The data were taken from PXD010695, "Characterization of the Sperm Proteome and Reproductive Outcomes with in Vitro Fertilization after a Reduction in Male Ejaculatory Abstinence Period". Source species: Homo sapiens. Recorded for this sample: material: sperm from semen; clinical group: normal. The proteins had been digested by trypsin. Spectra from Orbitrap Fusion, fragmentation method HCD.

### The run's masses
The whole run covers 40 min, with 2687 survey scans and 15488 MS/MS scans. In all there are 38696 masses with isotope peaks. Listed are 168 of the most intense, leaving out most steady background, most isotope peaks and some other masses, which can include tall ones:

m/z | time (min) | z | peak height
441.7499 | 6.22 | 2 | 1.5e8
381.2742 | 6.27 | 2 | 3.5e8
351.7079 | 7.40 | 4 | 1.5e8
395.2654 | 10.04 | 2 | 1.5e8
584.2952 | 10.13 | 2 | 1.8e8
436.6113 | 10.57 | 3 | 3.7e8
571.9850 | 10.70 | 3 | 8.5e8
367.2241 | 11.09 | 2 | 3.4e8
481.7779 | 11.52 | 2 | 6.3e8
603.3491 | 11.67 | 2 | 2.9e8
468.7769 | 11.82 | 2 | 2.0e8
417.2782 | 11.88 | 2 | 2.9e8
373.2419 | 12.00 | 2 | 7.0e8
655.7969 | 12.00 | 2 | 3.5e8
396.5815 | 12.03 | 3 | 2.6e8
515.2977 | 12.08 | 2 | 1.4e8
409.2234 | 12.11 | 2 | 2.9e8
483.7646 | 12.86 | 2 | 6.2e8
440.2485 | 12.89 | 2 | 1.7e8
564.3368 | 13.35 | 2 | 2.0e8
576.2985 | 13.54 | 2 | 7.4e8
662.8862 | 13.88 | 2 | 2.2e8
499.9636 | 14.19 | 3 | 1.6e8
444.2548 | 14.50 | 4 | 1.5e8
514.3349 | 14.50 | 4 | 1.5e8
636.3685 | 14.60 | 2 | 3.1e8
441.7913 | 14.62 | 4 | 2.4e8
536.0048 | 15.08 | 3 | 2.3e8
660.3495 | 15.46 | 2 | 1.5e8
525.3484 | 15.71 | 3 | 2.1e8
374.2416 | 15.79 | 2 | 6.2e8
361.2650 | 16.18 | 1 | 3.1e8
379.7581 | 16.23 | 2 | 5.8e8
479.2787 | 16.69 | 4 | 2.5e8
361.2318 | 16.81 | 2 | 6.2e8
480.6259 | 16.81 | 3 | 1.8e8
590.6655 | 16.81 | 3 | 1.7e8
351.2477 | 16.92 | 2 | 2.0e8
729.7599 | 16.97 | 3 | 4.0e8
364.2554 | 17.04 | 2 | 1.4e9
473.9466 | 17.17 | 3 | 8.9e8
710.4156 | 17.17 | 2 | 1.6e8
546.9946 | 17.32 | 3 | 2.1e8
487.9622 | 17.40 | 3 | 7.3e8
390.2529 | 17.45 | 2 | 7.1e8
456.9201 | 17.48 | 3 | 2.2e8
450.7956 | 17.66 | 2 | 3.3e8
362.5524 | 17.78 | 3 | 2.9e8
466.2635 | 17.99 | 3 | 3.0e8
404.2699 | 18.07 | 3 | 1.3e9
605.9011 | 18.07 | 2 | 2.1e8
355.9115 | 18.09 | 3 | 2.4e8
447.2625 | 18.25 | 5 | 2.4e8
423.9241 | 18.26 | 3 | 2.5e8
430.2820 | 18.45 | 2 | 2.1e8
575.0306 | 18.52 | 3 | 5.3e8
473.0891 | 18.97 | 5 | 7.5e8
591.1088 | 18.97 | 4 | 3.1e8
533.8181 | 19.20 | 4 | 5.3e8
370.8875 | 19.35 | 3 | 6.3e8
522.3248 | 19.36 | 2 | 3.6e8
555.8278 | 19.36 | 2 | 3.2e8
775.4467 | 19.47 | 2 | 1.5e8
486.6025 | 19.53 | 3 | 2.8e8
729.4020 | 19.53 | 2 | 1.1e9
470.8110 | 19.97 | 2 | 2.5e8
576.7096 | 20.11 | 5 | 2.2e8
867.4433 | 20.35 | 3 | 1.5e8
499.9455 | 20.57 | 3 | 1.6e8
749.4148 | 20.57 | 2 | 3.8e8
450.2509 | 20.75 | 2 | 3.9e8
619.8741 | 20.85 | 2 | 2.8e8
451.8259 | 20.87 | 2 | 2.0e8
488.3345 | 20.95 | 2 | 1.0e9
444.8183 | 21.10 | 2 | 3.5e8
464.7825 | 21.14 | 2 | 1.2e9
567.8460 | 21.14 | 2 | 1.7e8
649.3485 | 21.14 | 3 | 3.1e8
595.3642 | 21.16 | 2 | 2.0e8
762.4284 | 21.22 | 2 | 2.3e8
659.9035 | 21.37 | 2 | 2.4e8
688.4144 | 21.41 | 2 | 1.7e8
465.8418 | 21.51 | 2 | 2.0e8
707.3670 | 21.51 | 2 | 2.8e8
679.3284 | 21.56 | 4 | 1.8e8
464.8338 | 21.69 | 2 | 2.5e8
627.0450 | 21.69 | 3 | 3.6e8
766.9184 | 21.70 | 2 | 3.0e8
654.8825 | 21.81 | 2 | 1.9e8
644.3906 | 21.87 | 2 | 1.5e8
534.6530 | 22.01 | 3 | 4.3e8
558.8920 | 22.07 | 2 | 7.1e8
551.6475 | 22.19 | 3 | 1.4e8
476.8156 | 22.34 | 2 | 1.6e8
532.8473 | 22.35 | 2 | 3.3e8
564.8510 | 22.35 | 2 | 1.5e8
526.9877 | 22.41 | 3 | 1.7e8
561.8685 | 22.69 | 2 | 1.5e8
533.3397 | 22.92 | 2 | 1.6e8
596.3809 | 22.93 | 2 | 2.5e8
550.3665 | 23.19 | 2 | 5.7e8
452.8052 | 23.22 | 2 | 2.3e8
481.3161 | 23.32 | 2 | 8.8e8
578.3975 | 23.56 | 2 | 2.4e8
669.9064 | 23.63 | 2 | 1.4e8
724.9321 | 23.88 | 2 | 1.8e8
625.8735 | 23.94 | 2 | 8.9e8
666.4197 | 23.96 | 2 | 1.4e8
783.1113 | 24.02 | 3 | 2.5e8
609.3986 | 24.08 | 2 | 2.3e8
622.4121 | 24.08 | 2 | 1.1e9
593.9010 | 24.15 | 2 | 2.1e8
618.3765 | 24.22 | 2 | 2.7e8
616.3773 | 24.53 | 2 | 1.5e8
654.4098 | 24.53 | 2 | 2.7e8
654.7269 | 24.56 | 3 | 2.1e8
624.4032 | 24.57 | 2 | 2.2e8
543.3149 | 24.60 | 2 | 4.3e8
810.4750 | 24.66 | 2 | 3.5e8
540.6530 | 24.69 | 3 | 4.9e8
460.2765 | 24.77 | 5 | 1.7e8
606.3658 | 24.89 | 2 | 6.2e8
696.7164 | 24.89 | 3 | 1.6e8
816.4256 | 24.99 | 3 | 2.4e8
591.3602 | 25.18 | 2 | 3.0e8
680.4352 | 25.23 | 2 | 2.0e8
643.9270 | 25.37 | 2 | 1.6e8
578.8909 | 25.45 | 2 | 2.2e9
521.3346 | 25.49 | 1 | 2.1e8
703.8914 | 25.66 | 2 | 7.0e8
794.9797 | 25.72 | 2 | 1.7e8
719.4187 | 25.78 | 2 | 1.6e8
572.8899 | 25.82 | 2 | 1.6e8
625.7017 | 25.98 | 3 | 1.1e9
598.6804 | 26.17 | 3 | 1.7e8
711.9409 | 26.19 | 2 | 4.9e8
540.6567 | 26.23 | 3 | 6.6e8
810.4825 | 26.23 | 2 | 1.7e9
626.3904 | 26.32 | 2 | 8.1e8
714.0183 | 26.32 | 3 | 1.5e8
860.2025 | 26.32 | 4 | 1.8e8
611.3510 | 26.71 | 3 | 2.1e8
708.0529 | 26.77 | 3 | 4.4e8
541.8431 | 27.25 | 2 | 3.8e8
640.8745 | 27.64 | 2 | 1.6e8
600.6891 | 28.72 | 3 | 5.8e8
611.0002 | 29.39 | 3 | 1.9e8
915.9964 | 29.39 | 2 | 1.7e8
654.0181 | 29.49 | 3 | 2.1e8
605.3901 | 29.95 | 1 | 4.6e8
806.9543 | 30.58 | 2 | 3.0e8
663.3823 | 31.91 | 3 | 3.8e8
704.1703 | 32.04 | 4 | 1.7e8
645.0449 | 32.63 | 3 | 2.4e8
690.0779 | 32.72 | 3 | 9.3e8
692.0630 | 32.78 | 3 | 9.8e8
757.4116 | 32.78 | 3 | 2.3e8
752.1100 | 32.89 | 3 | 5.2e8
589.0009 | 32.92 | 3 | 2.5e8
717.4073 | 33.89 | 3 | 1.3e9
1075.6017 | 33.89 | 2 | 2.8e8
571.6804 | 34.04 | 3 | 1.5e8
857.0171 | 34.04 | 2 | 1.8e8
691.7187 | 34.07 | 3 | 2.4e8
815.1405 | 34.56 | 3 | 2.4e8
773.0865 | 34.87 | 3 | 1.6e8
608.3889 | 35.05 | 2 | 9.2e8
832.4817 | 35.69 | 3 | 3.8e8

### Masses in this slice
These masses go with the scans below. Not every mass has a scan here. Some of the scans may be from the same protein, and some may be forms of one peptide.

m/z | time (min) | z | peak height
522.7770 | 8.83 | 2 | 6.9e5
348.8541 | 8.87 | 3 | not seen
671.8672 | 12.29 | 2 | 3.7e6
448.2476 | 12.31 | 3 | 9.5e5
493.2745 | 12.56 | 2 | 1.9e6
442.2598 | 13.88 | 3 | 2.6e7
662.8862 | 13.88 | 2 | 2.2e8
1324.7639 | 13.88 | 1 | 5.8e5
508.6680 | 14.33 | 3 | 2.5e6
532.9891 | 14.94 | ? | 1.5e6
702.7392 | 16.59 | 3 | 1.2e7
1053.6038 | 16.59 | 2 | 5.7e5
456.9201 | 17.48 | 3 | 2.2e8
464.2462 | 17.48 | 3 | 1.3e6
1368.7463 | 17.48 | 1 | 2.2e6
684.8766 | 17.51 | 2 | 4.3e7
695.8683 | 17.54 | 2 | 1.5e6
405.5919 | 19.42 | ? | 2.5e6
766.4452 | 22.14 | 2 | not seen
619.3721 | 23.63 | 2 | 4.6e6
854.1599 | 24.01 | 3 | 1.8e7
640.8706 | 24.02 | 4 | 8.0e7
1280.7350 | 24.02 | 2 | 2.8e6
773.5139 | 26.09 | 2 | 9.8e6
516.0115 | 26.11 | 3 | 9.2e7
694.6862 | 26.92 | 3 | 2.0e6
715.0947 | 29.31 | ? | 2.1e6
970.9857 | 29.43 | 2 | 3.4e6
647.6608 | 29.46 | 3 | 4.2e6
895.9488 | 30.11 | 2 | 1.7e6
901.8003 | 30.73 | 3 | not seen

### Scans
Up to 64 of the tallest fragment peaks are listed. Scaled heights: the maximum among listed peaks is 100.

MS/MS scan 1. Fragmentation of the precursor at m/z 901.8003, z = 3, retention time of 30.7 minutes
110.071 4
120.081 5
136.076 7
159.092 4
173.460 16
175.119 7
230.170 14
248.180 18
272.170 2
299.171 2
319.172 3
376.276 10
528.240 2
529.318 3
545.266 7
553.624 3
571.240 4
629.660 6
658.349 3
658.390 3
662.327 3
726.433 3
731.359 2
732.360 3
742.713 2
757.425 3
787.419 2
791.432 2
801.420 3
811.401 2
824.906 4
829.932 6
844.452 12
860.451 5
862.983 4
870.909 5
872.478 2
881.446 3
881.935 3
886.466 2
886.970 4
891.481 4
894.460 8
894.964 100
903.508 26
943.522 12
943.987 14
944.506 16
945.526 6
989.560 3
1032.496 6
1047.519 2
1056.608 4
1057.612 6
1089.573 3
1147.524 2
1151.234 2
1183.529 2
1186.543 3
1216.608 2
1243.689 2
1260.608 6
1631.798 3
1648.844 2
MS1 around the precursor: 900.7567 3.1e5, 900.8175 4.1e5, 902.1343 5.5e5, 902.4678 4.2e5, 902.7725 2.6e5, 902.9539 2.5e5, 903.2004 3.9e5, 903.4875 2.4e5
Candidate sequences: {"M(ox)GLK(tmt)DTPTQEDWLVSVLPEGSR": "almost certain"}
Assignments:
159.092	imm W
175.119	y1
230.170	cleaved tag
319.172	y3
528.240	y5-NH3
545.266	y5
658.349	y6
726.433	b5-CH4SO
731.359	b11^2+
757.425	y7
844.452	y8
891.481	b6
943.522	y9
1056.608	y10
1089.573	b8

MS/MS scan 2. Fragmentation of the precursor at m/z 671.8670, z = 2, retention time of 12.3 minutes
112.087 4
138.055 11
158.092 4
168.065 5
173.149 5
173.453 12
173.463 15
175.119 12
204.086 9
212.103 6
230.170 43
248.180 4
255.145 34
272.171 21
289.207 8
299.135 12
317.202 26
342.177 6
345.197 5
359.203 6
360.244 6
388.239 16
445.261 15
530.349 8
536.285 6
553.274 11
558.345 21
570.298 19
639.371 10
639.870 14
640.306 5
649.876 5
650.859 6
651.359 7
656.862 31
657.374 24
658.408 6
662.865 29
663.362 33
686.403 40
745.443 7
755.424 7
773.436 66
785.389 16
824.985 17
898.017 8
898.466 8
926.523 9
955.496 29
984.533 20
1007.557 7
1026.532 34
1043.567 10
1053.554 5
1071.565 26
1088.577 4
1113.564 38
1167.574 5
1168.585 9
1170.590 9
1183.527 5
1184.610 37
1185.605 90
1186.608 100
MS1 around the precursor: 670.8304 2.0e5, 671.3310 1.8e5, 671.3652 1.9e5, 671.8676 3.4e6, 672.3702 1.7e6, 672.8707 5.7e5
Candidate sequences: {"(tmt)-SAGLQSPNSPR": "almost certain"}
Assignments:
112.087	imm R-NH3
158.092	y1-NH3
175.119	y1
212.103	int. PN
230.170	cleaved tag
255.145	y2-NH3
272.171	y2
289.207	a1
299.135	int. SPN
317.202	b1
342.177	y3-NH3
359.203	y3
360.244	a2
388.239	b2
445.261	b3
530.349	a4
553.274	y5-NH3
558.345	b4
570.298	y5
640.306	y6-NH3
658.408	a5
662.865	p-H2O^2+
663.362	p-H2O^2+ iso1
686.403	b5
745.443	a6
755.424	b6-H2O
773.436	b6
785.389	y7
898.466	y8
955.496	y9
984.533	b8
1026.532	y10
1043.567	a9
1053.554	b9-H2O
1071.565	b9

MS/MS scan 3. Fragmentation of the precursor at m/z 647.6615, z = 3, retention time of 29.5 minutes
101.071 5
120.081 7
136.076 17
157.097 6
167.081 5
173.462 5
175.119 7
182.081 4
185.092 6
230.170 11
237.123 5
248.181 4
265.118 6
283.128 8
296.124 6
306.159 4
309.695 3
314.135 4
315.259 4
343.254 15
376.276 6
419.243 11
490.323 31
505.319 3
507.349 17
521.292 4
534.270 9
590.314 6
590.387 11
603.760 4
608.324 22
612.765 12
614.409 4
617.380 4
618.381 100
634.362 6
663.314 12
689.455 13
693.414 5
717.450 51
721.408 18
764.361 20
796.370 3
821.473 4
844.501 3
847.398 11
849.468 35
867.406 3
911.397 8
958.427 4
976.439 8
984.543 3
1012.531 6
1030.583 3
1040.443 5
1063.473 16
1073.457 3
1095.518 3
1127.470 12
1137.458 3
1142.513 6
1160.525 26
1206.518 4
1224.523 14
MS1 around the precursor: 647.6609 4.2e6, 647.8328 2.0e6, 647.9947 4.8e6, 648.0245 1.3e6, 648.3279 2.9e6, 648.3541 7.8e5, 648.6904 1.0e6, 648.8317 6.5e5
Candidate sequences: {"(tmt)-IFQVPSEM(ox)TEDIMR": "almost certain"}
Assignments:
101.071	imm Q
120.081	imm F
157.097	int. PS-CO
167.081	int. PS-H2O
175.119	y1
185.092	int. PS
230.170	cleaved tag
296.124	int. PSE-H2O
306.159	y2
314.135	int. PSE
315.259	a1
343.254	b1
419.243	y3
490.323	b2
534.270	y4
590.387	a3
603.760	y10-H2O^2+
612.765	y10^2+
618.381	b3
663.314	y5
689.455	a4
717.450	b4
764.361	y6
847.398	y7-CH4SO
911.397	y7
976.439	y8-CH4SO
1030.583	b7
1040.443	y8
1063.473	y9-CH4SO
1127.470	y9
1160.525	y10-CH4SO
1206.518	y10-H2O
1224.523	y10
Probable second peptide in the scan: (tmt)-C(cam)C(cam)FVALDPIEEK(tmt), 3+, precursor 647.01. Ions: y1 376.276, y2 505.319, y3 634.362, b4 796.370, y5 844.501, b5 867.406, b7 1095.518

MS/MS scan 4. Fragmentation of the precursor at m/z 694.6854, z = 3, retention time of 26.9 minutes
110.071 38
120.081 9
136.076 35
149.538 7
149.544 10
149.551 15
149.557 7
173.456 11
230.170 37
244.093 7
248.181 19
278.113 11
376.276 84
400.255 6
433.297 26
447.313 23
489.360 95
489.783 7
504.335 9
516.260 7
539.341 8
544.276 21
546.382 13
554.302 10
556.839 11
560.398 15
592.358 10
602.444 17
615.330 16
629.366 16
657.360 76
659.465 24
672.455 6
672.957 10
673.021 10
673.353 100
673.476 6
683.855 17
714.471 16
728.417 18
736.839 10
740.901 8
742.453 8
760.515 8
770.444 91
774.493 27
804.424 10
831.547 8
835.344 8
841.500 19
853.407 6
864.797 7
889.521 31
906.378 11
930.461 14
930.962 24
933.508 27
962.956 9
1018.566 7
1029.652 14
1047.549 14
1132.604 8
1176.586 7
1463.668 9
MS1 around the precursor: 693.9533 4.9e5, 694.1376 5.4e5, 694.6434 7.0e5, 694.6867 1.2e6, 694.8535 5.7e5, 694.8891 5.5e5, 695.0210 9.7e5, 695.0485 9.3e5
Candidate sequences: no peptide assigned
A peptide near this m/z would explain some peaks: (tmt)-DGNVLLHEMQIQHPTASLIAK(tmt), 4+, precursor 694.14. Ions: y1 376.276, y2 447.313, b3 516.260, y3 560.398, b4 615.330, y4 673.476, b5 728.417, y5 760.515, y6 831.547, b6 841.500, y8 1029.652

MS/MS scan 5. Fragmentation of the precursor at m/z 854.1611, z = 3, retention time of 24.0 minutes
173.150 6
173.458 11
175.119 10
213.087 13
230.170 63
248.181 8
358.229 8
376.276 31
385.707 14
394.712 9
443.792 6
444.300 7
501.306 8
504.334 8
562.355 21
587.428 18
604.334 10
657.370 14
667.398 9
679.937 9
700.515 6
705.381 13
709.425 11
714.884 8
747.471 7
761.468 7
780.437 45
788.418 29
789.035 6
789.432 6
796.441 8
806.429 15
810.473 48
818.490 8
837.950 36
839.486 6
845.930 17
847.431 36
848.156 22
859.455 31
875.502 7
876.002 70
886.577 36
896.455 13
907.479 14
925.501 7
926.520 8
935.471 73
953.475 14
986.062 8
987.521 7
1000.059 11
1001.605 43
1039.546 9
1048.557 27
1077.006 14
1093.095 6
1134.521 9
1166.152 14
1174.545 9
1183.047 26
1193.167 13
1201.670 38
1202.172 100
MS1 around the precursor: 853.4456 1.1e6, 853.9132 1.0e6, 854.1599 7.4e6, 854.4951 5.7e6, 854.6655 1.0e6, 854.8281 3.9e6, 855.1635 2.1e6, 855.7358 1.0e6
Candidate sequences: {"(tmt)-K(tmt)IADDK(tmt)YNDTFWK(tmt)": "almost certain"}
Assignments:
230.170	cleaved tag
376.276	y1
443.792	b4^2+
501.306	b5^2+
562.355	y2
587.428	b1
679.937	b6^2+
700.515	b2
709.425	y3
761.468	b7^2+
780.437	y8^2+
810.473	y4
818.490	b8^2+
837.950	y9^2+
848.156	p-H2O^3+
876.002	b9^2+
886.577	b4
925.501	y5
926.520	b10^2+
987.521	y12^2+
1000.059	b11^2+
1001.605	b5
1039.546	y6
1093.095	b12^2+

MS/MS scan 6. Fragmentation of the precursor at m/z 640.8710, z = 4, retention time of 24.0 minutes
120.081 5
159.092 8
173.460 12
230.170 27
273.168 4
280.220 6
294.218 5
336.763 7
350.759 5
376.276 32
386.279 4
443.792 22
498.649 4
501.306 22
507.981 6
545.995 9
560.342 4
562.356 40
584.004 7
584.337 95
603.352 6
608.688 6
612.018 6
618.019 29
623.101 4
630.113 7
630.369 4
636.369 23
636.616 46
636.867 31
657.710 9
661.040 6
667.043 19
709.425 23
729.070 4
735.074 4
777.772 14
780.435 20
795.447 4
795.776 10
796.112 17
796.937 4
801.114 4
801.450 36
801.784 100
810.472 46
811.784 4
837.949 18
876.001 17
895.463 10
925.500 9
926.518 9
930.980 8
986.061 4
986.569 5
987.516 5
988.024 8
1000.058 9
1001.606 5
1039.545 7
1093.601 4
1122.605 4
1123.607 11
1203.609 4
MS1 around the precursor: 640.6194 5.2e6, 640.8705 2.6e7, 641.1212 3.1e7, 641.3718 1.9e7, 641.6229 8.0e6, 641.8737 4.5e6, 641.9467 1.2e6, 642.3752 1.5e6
Same neutral mass as scan 5, in a different charge state and at about the same time. Shared peaks include scan 5's y2, y3, y4, y5, y6, y8^2+, y9^2+ and y12^2+.
Candidate sequences: {"(tmt)-K(tmt)IADDK(tmt)YNDTFWK(tmt)": "almost certain"}
Assignments:
120.081	imm F
159.092	imm W
230.170	cleaved tag
273.168	y2-NH3^2+
294.218	b1^2+
350.759	b2^2+
376.276	y1
386.279	b3^2+
443.792	b4^2+
501.306	b5^2+
507.981	b7^3+
545.995	b8^3+
562.356	y2
584.337	b9^3+
618.019	b10^3+
636.369	p-H2O^4+
636.616	p-NH3^4+
636.867	p-NH3^4+ iso1
667.043	b11^3+
709.425	y3
729.070	b12^3+
780.435	y8^2+
810.472	y4
837.949	y9^2+
876.001	b9^2+
895.463	y10^2+
925.500	y5
926.518	b10^2+
930.980	y11^2+
987.516	y12^2+
988.024	y12^2+ iso1
1000.058	b11^2+
1001.606	b5
1039.545	y6

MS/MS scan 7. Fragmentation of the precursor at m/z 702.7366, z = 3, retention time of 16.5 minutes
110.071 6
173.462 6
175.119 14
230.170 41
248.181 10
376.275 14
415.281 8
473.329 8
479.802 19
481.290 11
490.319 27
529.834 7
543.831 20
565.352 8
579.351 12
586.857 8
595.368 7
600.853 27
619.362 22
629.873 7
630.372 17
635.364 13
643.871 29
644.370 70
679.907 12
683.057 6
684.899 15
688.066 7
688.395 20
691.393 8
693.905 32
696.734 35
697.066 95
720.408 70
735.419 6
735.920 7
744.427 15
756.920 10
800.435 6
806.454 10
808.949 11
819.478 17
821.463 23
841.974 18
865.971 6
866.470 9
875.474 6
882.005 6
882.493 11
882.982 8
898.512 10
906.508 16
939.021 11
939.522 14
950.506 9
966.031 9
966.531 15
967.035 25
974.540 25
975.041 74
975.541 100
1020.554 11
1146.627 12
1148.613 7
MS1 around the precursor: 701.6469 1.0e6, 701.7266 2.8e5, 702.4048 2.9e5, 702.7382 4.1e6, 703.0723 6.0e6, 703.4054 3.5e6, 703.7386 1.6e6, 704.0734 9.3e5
Candidate sequences: {"(tmt)-LK(tmt)EEQNSVTENK(tmt)": "almost certain"}
Assignments:
230.170	cleaved tag
376.275	y1
415.281	b3^2+
479.802	b4^2+
490.319	y2
543.831	b5^2+
600.853	b6^2+
619.362	y3
635.364	b7-H2O^2+
644.370	b7^2+
684.899	b8-H2O^2+
693.905	b8^2+
696.734	p-H2O^3+
697.066	p-NH3^3+
720.408	y4
735.419	b9-H2O^2+
735.920	b9-NH3^2+
744.427	b9^2+
800.435	b10-NH3^2+
808.949	b10^2+
819.478	y5
865.971	b11^2+
866.470	b11^2+ iso1
906.508	y6
1020.554	y7
1148.613	y8
Probable second peptide in the scan: (tmt)-DTGK(tmt)TPVEPEVAIHR, 3+, precursor 703.07. Ions: y1 175.119, y5 595.368, y7 821.463, y8 950.506, y10 1146.627

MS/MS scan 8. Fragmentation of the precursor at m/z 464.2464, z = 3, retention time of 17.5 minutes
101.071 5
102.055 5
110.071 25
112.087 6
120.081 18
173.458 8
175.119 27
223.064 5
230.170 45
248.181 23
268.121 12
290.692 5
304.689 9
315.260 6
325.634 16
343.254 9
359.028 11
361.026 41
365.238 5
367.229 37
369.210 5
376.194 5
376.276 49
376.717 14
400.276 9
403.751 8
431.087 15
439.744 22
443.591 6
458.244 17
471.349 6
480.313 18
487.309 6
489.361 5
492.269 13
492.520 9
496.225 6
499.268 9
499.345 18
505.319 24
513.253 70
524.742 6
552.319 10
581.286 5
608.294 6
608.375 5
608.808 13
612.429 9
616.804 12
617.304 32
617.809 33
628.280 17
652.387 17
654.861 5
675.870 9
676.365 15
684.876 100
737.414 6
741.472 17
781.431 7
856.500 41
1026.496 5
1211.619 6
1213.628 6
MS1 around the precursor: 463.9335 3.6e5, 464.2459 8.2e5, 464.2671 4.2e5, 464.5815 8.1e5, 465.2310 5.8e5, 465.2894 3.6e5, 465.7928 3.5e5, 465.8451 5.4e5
Candidate sequences: {"(tmt)-LGVIEDHSNR plus a sodium ion in place of a proton (+21.982 Da), site not determined": "highly likely"}
Assignments:
102.055	imm E
110.071	imm H
112.087	imm R-NH3
175.119	y1
230.170	cleaved tag
315.260	a1
325.634	y5^2+
343.254	b1
376.194	y3
400.276	b2
458.244	p-H2O^3+
471.349	a3
499.268	b7-H2O^2+
499.345	b3
513.253	y4
524.742	y9^2+
608.808	b9^2+
612.429	b4
741.472	b5

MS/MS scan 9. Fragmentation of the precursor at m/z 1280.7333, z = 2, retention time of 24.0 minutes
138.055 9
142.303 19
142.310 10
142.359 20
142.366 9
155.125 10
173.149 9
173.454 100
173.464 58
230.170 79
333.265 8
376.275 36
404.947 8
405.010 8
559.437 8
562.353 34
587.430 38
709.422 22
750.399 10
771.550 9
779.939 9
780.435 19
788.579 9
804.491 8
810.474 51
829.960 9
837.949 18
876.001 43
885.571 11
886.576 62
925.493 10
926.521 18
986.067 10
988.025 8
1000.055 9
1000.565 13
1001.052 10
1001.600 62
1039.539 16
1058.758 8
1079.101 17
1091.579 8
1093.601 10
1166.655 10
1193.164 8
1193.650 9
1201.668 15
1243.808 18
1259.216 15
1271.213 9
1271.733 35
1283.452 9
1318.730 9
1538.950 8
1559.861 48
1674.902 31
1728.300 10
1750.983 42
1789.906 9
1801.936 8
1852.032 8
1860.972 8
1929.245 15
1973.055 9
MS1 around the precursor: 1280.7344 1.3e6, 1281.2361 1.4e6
The same neutral mass as scan 6, at another charge and at about the same time. Shared peaks include that scan's y1, y2, y3, y4, y5, y6, y8^2+ and y9^2+.
Candidate sequences: {"(tmt)-K(tmt)IADDK(tmt)YNDTFWK(tmt)": "almost certain"}
Assignments:
230.170	cleaved tag
376.275	y1
559.437	a1
562.353	y2
587.430	b1
709.422	y3
750.399	int. DK(tmt)YN
771.550	b3
780.435	y8^2+
810.474	y4
837.949	y9^2+
876.001	b9^2+
886.576	b4
925.493	y5
926.521	b10^2+
1000.055	b11^2+
1000.565	b11^2+ iso1
1001.600	b5
1039.539	y6
1271.733	p-H2O^2+
1559.861	y8
1674.902	y9
1750.983	b9
1789.906	y10
1852.032	b10
1860.972	y11

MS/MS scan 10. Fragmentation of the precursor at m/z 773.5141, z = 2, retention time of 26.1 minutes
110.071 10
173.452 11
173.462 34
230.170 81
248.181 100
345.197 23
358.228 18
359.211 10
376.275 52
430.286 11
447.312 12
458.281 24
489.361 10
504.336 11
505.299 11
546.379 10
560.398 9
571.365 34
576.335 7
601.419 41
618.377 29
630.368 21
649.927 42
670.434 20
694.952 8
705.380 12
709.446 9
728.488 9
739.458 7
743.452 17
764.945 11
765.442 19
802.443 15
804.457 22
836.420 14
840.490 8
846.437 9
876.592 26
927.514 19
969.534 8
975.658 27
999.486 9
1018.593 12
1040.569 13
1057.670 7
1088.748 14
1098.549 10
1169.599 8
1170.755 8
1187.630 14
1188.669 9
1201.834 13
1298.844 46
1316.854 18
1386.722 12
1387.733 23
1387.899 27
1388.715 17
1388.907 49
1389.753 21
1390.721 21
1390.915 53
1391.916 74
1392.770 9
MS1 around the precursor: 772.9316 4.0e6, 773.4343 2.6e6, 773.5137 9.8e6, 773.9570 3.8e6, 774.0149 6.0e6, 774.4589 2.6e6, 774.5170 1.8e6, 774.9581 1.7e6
Candidate sequences: {"(tmt)-DILLEK(tmt)K(tmt)": "more likely than not"}
Assignments:
230.170	cleaved tag
345.197	b1
376.275	y1
430.286	a2
458.281	b2
571.365	b3
601.419	y6^2+
975.658	y4
1088.748	y5
1170.755	b6
1201.834	y6
Probable second peptide in the scan: (tmt)-QFAEMYVAK(tmt), 2+, precursor 772.93. Ions: y2 447.312, b2 505.299, y3 546.379, b3 576.335, b4 705.380, y4 709.446, b5 836.420, y5 840.490, y6 969.534, b6 999.486, y7 1040.569, b7 1098.549, y8 1187.630

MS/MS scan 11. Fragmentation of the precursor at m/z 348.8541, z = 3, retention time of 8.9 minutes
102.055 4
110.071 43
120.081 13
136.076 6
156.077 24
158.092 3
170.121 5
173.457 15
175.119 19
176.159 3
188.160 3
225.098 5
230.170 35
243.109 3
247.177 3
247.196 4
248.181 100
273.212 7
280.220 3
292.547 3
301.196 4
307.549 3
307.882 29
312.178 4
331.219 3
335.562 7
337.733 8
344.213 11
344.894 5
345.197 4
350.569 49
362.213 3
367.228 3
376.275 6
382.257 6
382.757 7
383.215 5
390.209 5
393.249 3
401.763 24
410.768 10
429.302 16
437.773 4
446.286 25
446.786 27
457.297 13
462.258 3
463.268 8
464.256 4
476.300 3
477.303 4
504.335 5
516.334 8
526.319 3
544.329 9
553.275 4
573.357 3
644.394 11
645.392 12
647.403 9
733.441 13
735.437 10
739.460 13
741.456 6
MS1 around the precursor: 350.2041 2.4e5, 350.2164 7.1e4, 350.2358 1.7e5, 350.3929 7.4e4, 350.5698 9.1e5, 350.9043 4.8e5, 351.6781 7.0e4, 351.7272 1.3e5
Candidate sequences: {"(tmt)-MTAEAHR": "highly likely"}
Assignments:
102.055	imm E
110.071	imm H
158.092	y1-NH3
175.119	y1
230.170	cleaved tag
312.178	y2
383.215	y3
462.258	b2

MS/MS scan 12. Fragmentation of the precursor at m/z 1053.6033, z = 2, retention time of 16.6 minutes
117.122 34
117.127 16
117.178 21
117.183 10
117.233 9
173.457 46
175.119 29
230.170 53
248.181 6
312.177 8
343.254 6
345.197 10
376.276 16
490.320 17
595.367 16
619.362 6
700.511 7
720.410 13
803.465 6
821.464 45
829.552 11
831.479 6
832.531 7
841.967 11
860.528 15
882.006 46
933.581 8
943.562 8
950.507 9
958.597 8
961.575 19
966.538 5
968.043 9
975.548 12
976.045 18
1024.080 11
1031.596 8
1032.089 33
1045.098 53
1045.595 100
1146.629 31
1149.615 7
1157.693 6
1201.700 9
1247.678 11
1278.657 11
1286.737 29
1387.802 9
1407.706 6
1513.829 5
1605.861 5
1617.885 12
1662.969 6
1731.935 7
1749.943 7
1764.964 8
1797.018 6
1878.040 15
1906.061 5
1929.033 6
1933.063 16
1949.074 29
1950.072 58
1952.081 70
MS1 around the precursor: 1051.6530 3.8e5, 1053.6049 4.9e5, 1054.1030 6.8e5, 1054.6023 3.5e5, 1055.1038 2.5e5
The same neutral mass as scan 7, in a different charge state and at about the same time. The peaks in common include scan 7's y1, y2, y3 and y4.
Candidate sequences: {"(tmt)-LK(tmt)EEQNSVTENK(tmt)": "highly likely"}
Assignments:
230.170	cleaved tag
343.254	b1
376.276	y1
490.320	y2
619.362	y3
700.511	b2
720.410	y4
829.552	b3
958.597	b4
1045.098	p-NH3^2+
1045.595	p-NH3^2+ iso1

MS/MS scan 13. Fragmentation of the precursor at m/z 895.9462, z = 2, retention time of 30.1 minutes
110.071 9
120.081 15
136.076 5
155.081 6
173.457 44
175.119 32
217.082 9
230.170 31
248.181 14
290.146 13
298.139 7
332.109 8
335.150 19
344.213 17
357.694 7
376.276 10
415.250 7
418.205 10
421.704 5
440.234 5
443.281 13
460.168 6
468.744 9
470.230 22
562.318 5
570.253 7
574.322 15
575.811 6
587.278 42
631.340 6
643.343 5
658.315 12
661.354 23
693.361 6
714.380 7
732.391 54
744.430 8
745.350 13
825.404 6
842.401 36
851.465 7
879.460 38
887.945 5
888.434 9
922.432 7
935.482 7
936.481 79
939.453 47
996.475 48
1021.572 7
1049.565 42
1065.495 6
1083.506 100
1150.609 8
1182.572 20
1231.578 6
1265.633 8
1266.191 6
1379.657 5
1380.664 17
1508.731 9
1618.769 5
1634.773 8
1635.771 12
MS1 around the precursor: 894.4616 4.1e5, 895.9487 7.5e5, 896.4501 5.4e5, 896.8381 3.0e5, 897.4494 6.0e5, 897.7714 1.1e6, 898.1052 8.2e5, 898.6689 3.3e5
Candidate sequences: {"(tmt)-NAFMMLIHADQDR": "highly likely"}
Assignments:
110.071	imm H
120.081	imm F
175.119	y1
230.170	cleaved tag
290.146	y2
344.213	b1
415.250	b2
418.205	y3
562.318	b3
693.361	b4

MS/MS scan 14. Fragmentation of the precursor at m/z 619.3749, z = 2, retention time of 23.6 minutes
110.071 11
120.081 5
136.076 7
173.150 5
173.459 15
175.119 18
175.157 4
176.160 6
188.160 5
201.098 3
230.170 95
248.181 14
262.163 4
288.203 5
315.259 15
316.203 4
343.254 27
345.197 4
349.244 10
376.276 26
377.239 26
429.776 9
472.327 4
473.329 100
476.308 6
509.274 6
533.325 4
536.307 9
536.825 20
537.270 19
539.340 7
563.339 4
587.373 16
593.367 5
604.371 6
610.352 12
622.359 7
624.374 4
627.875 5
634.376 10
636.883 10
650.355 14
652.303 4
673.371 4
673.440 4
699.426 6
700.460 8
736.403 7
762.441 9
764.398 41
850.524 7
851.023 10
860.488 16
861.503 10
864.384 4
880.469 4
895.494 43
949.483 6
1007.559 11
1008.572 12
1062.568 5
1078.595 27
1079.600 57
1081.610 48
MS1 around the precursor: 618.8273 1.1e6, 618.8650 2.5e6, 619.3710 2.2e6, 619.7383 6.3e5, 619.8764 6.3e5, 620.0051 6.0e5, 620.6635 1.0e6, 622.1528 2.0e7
Candidate sequences: {"(tmt)-FVSAMPK(tmt)": "almost certain"}
Assignments:
120.081	imm F
230.170	cleaved tag
349.244	a1
376.276	y1
377.239	b1
473.329	y2
476.308	b2
563.339	b3
604.371	y3
634.376	b4
762.441	y5
861.503	y6

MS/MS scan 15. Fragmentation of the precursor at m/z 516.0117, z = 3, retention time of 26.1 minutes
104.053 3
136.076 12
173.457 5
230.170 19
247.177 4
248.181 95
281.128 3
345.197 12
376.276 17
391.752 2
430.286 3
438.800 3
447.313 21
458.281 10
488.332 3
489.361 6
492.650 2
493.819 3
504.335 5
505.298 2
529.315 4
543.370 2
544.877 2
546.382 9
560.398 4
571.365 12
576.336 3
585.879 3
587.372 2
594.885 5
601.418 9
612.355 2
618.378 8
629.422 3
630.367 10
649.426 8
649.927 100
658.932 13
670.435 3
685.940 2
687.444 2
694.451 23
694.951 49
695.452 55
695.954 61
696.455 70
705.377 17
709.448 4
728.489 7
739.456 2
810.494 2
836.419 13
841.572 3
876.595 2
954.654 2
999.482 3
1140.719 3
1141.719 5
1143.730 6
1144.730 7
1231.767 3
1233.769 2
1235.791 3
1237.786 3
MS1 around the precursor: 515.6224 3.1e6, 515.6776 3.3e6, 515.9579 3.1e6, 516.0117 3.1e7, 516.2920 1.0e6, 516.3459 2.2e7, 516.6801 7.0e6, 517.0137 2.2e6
Candidate sequences: {"(tmt)-DILLEK(tmt)K(tmt)": "highly likely"}
Assignments:
230.170	cleaved tag
345.197	b1
376.276	y1
430.286	a2
458.281	b2
488.332	y4^2+
543.370	a3
544.877	y5^2+
571.365	b3
585.879	b6^2+
601.418	y6^2+
Probable second peptide in the scan: (tmt)-QFAEMYVAK(tmt), 3+, precursor 515.62. Ions: y2 447.313, b2 505.298, y3 546.382, b3 576.336, b4 705.377, y4 709.448, b5 836.419, b6 999.482

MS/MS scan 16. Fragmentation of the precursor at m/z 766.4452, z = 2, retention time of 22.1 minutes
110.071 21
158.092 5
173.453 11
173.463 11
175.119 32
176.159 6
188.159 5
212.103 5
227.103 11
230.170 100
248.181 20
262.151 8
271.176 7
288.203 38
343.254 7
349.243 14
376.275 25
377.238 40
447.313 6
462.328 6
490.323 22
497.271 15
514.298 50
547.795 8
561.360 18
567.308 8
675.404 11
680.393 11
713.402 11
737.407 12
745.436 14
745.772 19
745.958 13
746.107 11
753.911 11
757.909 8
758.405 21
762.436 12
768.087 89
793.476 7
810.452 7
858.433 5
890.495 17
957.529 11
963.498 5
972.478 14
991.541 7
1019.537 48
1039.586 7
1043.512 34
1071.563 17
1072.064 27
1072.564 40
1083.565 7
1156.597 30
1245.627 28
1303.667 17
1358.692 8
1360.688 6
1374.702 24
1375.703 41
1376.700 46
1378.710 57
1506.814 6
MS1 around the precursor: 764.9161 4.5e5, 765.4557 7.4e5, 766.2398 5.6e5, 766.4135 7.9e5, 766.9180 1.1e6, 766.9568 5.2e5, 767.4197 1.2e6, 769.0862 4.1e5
Candidate sequences: no confident match
A peptide near this m/z would explain some peaks: (tmt)-FIANSQEPEIR, 2+, precursor 766.92. Ions: y1 175.119, y2 288.203, b2 490.323, y4 514.298, b3 561.360, b4 675.404, b5 762.436, y7 858.433, b6 890.495, y8 972.478, b7 1019.537, y9 1043.512, y10 1156.597, b9 1245.627

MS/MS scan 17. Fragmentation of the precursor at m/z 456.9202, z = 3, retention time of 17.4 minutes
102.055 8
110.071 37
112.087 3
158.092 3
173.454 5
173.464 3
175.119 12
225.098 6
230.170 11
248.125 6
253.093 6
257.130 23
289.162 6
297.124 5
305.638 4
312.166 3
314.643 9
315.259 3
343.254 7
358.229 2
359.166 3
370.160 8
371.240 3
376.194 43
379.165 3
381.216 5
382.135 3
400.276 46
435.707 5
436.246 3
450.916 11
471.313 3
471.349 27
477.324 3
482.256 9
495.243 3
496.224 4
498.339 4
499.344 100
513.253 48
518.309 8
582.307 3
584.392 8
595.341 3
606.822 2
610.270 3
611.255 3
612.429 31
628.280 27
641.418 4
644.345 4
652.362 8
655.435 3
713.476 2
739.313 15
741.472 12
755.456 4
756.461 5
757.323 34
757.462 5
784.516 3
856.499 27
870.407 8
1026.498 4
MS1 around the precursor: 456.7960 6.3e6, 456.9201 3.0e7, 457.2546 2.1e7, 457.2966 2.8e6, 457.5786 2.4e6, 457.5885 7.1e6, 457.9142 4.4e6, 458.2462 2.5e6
Relative to scan 8, this peptide measures about 21.98 Da lighter. The peaks in common include that scan's b1, b2, b3, b4, b5, y1, y3 and y4. Shifted by that mass, divided by the ion's charge: that scan's y5^2+ to 314.643.
Candidate sequences: {"(tmt)-LGVIEDHSNR": "almost certain"}
Assignments:
102.055	imm E
110.071	imm H
112.087	imm R-NH3
158.092	y1-NH3
175.119	y1
225.098	int. HS
230.170	cleaved tag
248.125	y4-H2O^2+
253.093	int. DH
257.130	y4^2+
289.162	y2
305.638	y5-H2O^2+
314.643	y5^2+
315.259	a1
343.254	b1
359.166	y3-NH3
370.160	y6-H2O^2+
376.194	y3
379.165	y6^2+
382.135	int. EDH
400.276	b2
435.707	y7^2+
450.916	p-H2O^3+
471.349	a3
495.243	y4-H2O
496.224	y4-NH3
499.344	b3
513.253	y4
610.270	y5-H2O
611.255	y5-NH3
612.429	b4
628.280	y5
713.476	a5
739.313	y6-H2O
741.472	b5
757.323	y6
856.499	b6
870.407	y7
1026.498	y9

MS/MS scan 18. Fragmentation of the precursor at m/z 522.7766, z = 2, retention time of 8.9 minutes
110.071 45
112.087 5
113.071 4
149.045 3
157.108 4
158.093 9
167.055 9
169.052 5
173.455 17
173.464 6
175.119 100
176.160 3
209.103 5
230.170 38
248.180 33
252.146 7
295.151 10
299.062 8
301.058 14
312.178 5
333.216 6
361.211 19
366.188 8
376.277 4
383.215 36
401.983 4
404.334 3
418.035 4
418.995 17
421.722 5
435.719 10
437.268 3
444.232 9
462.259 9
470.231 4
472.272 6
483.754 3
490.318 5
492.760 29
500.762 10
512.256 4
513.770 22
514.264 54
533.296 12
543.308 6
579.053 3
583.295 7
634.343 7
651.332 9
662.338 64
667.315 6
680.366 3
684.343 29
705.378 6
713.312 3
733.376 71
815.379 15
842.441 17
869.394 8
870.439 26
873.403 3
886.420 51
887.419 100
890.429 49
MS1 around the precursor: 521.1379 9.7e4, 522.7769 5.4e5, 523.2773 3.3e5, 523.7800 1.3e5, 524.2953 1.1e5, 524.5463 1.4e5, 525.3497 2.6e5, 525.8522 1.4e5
Same neutral mass as scan 11, at another charge and at about the same time. The peaks in common include that scan's b2, y1, y2 and y3.
Candidate sequences: {"(tmt)-MTAEAHR": "almost certain"}
Assignments:
110.071	imm H
112.087	imm R-NH3
157.108	y1-H2O
158.093	y1-NH3
175.119	y1
209.103	int. AH
230.170	cleaved tag
295.151	y2-NH3
312.178	y2
333.216	a1
361.211	b1
366.188	y3-NH3
383.215	y3
435.719	b6^2+
462.259	b2
512.256	y4
513.770	p-H2O^2+
514.264	p-NH3^2+
533.296	b3
583.295	y5
634.343	a4
662.338	b4
667.315	y6-NH3
684.343	y6
705.378	a5
733.376	b5
842.441	a6
870.439	b6

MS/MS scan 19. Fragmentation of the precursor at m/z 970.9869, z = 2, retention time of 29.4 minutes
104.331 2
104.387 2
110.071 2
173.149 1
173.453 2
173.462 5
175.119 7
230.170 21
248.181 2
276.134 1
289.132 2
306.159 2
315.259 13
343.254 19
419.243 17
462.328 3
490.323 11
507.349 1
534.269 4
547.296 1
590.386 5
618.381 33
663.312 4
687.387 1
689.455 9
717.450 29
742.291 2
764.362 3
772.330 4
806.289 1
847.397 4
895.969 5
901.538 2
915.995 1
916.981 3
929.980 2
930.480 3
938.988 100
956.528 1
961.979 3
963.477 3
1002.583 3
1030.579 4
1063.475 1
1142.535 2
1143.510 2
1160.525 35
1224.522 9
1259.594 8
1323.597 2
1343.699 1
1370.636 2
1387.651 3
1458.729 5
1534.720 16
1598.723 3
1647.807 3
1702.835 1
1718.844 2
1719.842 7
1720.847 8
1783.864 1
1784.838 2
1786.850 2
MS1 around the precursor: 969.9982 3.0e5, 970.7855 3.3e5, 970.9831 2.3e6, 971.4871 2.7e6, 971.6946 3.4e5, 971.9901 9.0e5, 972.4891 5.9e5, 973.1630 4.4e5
Same neutral mass as scan 3, in a different charge state and at about the same time. The peaks in common include scan 3's b7, y1, y2, y3, y4, y5, y6 and y10.
Candidate sequences: {"(tmt)-IFQVPSEM(ox)TEDIMR": "almost certain"}
Assignments:
175.119	y1
230.170	cleaved tag
289.132	y2-NH3
306.159	y2
315.259	a1
343.254	b1
419.243	y3
462.328	a2
490.323	b2
534.269	y4
590.386	a3
618.381	b3
663.312	y5
689.455	a4
717.450	b4
764.362	y6
847.397	y7-CH4SO
901.538	b6
938.988	p-CH4SO^2+
961.979	p-H2O^2+
1002.583	a7
1030.579	b7
1063.475	y9-CH4SO
1160.525	y10-CH4SO
1224.522	y10
1259.594	y11-CH4SO
1323.597	y11
1343.699	b10-CH4SO
1387.651	y12-CH4SO
1458.729	b11-CH4SO
1534.720	y13-CH4SO
1598.723	y13

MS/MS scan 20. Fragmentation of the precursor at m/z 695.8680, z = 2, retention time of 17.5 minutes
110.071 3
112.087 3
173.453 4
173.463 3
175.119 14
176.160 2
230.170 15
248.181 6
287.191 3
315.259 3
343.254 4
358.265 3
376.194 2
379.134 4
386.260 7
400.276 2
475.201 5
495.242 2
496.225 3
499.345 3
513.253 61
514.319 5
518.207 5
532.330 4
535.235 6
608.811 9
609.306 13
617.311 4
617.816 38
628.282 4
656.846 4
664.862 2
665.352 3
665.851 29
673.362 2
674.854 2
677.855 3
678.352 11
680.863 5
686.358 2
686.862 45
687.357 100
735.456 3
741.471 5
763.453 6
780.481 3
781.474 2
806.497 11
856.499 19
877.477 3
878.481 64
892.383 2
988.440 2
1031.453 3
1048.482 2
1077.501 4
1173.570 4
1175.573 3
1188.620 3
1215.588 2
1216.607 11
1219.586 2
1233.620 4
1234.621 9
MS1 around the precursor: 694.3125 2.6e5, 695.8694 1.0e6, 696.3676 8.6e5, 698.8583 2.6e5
The same neutral mass as scan 8, in a different charge state and at about the same time. A modification may sit on another residue here, which would move the fragments between the two sites. The peaks in common include scan 8's b1, b2, b3, b9^2+, y1, y3 and y4.
Candidate sequences: {"(tmt)-LGVIEDHSNR plus a sodium ion in place of a proton (+21.982 Da), site not determined": "highly likely"}
Assignments:
110.071	imm H
112.087	imm R-NH3
175.119	y1
230.170	cleaved tag
315.259	a1
343.254	b1
376.194	y3
400.276	b2
495.242	y4-H2O
499.345	b3
513.253	y4
608.811	b9^2+
628.282	y5
686.862	p-H2O^2+
687.357	p-NH3^2+
735.456	a5
763.453	b5
878.481	b6
892.383	y7
1031.453	y9-NH3
1048.482	y9
1188.620	a9
1216.607	b9

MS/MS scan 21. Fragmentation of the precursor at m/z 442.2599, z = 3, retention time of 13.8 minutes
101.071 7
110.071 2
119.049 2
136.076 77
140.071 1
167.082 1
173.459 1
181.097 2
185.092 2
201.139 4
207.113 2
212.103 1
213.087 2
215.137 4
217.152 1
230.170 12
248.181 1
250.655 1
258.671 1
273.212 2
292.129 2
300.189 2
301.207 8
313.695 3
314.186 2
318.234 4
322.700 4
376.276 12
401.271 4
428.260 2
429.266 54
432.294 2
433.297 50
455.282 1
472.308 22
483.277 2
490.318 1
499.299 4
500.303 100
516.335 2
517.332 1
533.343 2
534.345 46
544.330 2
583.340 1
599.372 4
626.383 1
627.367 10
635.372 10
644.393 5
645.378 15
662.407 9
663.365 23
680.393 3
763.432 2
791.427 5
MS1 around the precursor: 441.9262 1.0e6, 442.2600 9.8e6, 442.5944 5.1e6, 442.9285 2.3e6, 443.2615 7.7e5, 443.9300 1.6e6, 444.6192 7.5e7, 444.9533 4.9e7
Candidate sequences: {"(tmt)-AQAYQTGK(tmt)": "almost certain"}
Assignments:
101.071	imm Q
136.076	imm Y
217.152	y2^2+
230.170	cleaved tag
258.671	y3-H2O^2+
273.212	a1
292.129	int. YQ
301.207	b1
322.700	y4-H2O^2+
376.276	y1
401.271	a2
429.266	b2
433.297	y2
472.308	a3
483.277	b3-NH3
500.303	b3
516.335	y3-H2O
534.345	y3
635.372	a4
644.393	y4-H2O
645.378	y4-NH3
662.407	y4
663.365	b4
763.432	a5
791.427	b5

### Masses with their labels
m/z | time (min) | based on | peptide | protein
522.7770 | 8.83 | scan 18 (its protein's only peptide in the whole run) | (tmt)-MTAEAHR | EXOC3 (rests on one peptide)
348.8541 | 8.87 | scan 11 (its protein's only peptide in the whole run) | (tmt)-MTAEAHR | EXOC3 (rests on one peptide)
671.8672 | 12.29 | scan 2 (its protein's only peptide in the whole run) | (tmt)-SAGLQSPNSPR | PRR30 (rests on one peptide)
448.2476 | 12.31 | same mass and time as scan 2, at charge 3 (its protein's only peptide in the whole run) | (tmt)-SAGLQSPNSPR | PRR30 (rests on one peptide)
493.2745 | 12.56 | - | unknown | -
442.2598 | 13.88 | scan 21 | (tmt)-AQAYQTGK(tmt) | HSP90B1 (or a close relative)
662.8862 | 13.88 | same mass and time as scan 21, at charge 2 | (tmt)-AQAYQTGK(tmt) | HSP90B1 (or a close relative)
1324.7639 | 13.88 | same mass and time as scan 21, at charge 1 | (tmt)-AQAYQTGK(tmt) | HSP90B1 (or a close relative)
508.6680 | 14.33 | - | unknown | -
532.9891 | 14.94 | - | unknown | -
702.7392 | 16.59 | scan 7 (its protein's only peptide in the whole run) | (tmt)-LK(tmt)EEQNSVTENK(tmt) | C19orf18 (rests on one peptide)
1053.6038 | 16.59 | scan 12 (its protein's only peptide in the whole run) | (tmt)-LK(tmt)EEQNSVTENK(tmt) | C19orf18 (rests on one peptide)
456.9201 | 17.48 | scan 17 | (tmt)-LGVIEDHSNR | HSP90B1 (or a close relative)
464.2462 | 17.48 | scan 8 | (tmt)-LGVIEDHSNR plus a sodium ion in place of a proton (+21.982 Da), site not determined | HSP90B1 (or a close relative)
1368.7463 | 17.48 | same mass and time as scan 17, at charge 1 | (tmt)-LGVIEDHSNR | HSP90B1 (or a close relative)
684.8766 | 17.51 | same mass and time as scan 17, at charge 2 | (tmt)-LGVIEDHSNR | HSP90B1 (or a close relative)
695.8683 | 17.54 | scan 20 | (tmt)-LGVIEDHSNR, carrying a sodium ion in place of a proton (+21.982 Da) at an undetermined site | HSP90B1 (or a close relative)
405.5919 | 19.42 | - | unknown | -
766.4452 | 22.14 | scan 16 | unknown | -
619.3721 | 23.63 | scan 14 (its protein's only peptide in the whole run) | (tmt)-FVSAMPK(tmt) | GAPVD1 (rests on one peptide)
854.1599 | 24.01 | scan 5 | (tmt)-K(tmt)IADDK(tmt)YNDTFWK(tmt) | HSP90B1
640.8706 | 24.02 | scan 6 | (tmt)-K(tmt)IADDK(tmt)YNDTFWK(tmt) | HSP90B1
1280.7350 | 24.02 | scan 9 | (tmt)-K(tmt)IADDK(tmt)YNDTFWK(tmt) | HSP90B1
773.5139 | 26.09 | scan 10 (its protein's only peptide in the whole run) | (tmt)-DILLEK(tmt)K(tmt) (uncertain) | MAN1A1, if the peptide is right (rests on one peptide)
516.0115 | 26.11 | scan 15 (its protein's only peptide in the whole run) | (tmt)-DILLEK(tmt)K(tmt) | MAN1A1 (rests on one peptide)
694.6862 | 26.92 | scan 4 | unknown | -
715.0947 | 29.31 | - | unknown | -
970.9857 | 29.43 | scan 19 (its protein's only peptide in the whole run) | (tmt)-IFQVPSEM(ox)TEDIMR | SPATA19 (rests on one peptide)
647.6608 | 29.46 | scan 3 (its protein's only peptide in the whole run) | (tmt)-IFQVPSEM(ox)TEDIMR | SPATA19 (rests on one peptide)
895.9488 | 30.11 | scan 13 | (tmt)-NAFMMLIHADQDR | COPB1
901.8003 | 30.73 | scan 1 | M(ox)GLK(tmt)DTPTQEDWLVSVLPEGSR | XPNPEP1

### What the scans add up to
- Scans 5, 6, 8, 9, 17, 20 and 21: 3 peptides of Endoplasmin (HSP90B1, P14625). These scans cover residues 474-486, 494-503 and 664-671 of its 803 residues. 2 of the peptides could also come from a close relative.